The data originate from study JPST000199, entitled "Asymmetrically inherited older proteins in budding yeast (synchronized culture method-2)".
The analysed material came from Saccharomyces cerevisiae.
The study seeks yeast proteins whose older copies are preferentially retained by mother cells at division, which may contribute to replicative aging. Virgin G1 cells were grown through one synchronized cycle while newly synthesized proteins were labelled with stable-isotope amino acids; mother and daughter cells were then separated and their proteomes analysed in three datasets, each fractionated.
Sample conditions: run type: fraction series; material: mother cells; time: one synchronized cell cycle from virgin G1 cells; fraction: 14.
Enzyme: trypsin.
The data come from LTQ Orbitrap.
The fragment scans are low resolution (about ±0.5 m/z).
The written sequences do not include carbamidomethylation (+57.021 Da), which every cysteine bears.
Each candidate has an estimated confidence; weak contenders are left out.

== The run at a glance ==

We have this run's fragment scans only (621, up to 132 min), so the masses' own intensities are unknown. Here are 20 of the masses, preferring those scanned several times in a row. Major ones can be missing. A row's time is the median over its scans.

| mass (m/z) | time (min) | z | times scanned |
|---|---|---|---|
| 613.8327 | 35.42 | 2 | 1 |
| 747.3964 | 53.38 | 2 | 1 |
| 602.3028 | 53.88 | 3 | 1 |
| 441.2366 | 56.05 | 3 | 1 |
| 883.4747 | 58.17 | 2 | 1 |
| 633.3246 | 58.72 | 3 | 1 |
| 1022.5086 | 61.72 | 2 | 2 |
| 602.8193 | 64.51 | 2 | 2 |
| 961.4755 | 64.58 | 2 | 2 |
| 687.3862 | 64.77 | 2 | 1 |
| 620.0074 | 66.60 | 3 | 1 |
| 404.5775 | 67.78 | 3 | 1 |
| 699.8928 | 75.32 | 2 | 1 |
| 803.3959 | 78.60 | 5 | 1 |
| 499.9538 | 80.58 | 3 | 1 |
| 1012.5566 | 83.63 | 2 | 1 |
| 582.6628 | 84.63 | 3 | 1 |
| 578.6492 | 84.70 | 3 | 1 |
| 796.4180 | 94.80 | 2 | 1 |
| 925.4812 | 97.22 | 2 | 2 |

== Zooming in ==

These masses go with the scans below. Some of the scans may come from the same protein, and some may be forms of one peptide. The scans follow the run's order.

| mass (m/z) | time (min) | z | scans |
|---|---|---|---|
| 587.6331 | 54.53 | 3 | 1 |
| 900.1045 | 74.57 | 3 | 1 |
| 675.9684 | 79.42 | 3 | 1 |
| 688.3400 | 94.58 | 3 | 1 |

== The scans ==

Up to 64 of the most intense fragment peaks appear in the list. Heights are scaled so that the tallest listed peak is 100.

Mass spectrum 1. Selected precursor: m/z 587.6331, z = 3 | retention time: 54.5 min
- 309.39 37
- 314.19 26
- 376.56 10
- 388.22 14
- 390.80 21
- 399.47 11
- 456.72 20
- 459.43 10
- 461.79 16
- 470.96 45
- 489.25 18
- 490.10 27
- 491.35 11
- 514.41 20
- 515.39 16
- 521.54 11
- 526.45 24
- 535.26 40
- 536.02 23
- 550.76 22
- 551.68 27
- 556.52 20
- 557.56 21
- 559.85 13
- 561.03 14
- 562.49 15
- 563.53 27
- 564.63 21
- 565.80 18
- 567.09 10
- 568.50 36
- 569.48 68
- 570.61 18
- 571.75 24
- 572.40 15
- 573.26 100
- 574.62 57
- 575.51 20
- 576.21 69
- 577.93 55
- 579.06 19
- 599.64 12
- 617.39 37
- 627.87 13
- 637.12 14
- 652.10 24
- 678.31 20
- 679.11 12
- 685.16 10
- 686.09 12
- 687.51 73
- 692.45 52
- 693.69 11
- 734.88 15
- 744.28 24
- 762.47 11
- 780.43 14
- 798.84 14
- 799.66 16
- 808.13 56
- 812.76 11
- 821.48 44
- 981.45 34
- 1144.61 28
Ion assignments: y6+ at 692.45, y7+ at 821.48, y8+ at 981.45, y9+ at 1144.61, y9++ at 573.26, y10++ at 637.12, y13++ at 812.76, b4+ at 489.25, b5+ at 617.39, b5++ at 309.39, b6+ at 780.43, b6++ at 390.80, b7++ at 470.96, b8++ at 535.26, b7-H2O++ at 461.79
Rank 1: HTHIQYCELNAIQK(+6) 99%
Source protein: ATP-dependent helicase FUN30 (FUN30, P31380)

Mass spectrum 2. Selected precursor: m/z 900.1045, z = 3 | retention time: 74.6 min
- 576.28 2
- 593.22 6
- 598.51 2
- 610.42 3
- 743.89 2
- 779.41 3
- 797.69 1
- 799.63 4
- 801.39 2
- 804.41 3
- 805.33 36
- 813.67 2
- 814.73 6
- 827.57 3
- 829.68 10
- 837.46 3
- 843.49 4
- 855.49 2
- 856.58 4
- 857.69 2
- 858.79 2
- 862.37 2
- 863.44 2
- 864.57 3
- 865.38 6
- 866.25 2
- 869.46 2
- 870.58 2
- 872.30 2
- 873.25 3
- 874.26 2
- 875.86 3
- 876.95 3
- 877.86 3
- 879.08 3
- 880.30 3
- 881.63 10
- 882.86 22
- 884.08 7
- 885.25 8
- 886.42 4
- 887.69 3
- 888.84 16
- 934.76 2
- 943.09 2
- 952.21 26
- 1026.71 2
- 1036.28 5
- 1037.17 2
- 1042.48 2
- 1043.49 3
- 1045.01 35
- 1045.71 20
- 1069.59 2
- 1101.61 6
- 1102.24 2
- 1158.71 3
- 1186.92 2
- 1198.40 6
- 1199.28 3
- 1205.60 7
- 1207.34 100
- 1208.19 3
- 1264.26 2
Ion assignments: y9+ at 1069.59, y13++ at 743.89, y15++ at 829.68, y18++ at 952.21, y19++ at 1045.01, y20++ at 1101.61, y21++ at 1158.71, y22++ at 1207.34, y22+++ at 805.33, y23++ at 1264.26, b6+ at 610.42
Rank 1: NGNPNIWSSAGNSNTDHLNTPIVNR(+6) 99%
Source protein: mRNA-binding protein PUF2 (PUF2, Q12221)

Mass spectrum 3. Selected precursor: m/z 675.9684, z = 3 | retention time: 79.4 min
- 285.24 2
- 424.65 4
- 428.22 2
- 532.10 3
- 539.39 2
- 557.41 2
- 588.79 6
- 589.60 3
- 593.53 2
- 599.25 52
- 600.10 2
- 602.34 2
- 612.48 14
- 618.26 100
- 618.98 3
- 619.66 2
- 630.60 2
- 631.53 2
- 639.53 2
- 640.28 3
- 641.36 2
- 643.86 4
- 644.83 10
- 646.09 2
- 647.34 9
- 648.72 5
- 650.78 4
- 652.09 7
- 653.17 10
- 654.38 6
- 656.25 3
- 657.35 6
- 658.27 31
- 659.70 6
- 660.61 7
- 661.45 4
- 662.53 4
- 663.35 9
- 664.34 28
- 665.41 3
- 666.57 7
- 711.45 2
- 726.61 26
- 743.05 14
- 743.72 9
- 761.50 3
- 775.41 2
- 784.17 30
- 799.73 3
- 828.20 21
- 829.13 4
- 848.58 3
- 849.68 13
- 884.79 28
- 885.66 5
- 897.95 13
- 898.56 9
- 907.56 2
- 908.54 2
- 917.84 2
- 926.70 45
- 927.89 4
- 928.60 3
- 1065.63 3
Ion assignments: y5+ at 711.45, y6+ at 848.58, y9++ at 588.79, y10++ at 653.17, y11++ at 726.61, y12++ at 784.17, y13++ at 849.68, y14++ at 897.95, y14+++ at 599.25, y15+++ at 618.26, y16+++ at 647.34, b12++ at 658.27, y15++ or b16++ at 926.70
Rank 1: SSGPMDFQNTIHNMQYR 99%
Source protein: Inhibitor of glycogen debranching 1 (IGD1, P43598)

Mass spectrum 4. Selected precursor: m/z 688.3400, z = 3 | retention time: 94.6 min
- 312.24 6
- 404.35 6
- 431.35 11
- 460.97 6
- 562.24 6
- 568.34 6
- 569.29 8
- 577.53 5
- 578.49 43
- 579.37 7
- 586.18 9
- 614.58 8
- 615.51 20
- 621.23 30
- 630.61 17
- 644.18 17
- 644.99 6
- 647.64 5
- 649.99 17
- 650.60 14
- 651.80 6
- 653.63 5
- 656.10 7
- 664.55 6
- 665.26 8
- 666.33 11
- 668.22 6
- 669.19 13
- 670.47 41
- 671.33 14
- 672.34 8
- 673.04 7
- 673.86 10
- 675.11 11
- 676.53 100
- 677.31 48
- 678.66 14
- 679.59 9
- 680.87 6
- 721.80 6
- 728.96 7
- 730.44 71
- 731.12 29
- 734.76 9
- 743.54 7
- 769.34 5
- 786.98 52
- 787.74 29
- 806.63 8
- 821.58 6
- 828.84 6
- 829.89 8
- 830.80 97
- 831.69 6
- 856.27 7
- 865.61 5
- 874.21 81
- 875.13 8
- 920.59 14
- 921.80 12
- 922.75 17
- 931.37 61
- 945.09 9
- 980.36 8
Ion assignments: y3+ at 431.35, y4+ at 578.49, y6+ at 806.63, y7+ at 920.59, y10++ at 630.61, y11++ at 680.87, y12++ at 730.44, y13++ at 786.98, y14++ at 830.80, y15++ at 874.21, y16++ at 931.37, y16+++ at 621.23, b4+ at 404.35, b14++ at 743.54, b6-H2O+ at 586.18, y4+ isotope at 579.37
Rank 1: DSNSSIVTHAMNDIFLHR(+6) 99%
Source protein: NADH kinase POS5, mitochondrial (POS5, Q06892)

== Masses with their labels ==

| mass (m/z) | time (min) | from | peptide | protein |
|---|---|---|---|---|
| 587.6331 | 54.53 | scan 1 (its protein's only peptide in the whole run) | HTHIQYCELNAIQK(+6) | FUN30 (rests on one peptide) |
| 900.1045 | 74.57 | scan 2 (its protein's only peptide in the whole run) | NGNPNIWSSAGNSNTDHLNTPIVNR(+6) | PUF2 (rests on one peptide) |
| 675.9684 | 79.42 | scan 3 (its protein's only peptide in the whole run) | SSGPMDFQNTIHNMQYR | IGD1 (rests on one peptide) |
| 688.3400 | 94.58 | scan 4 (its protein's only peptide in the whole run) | DSNSSIVTHAMNDIFLHR(+6) | POS5 (rests on one peptide) |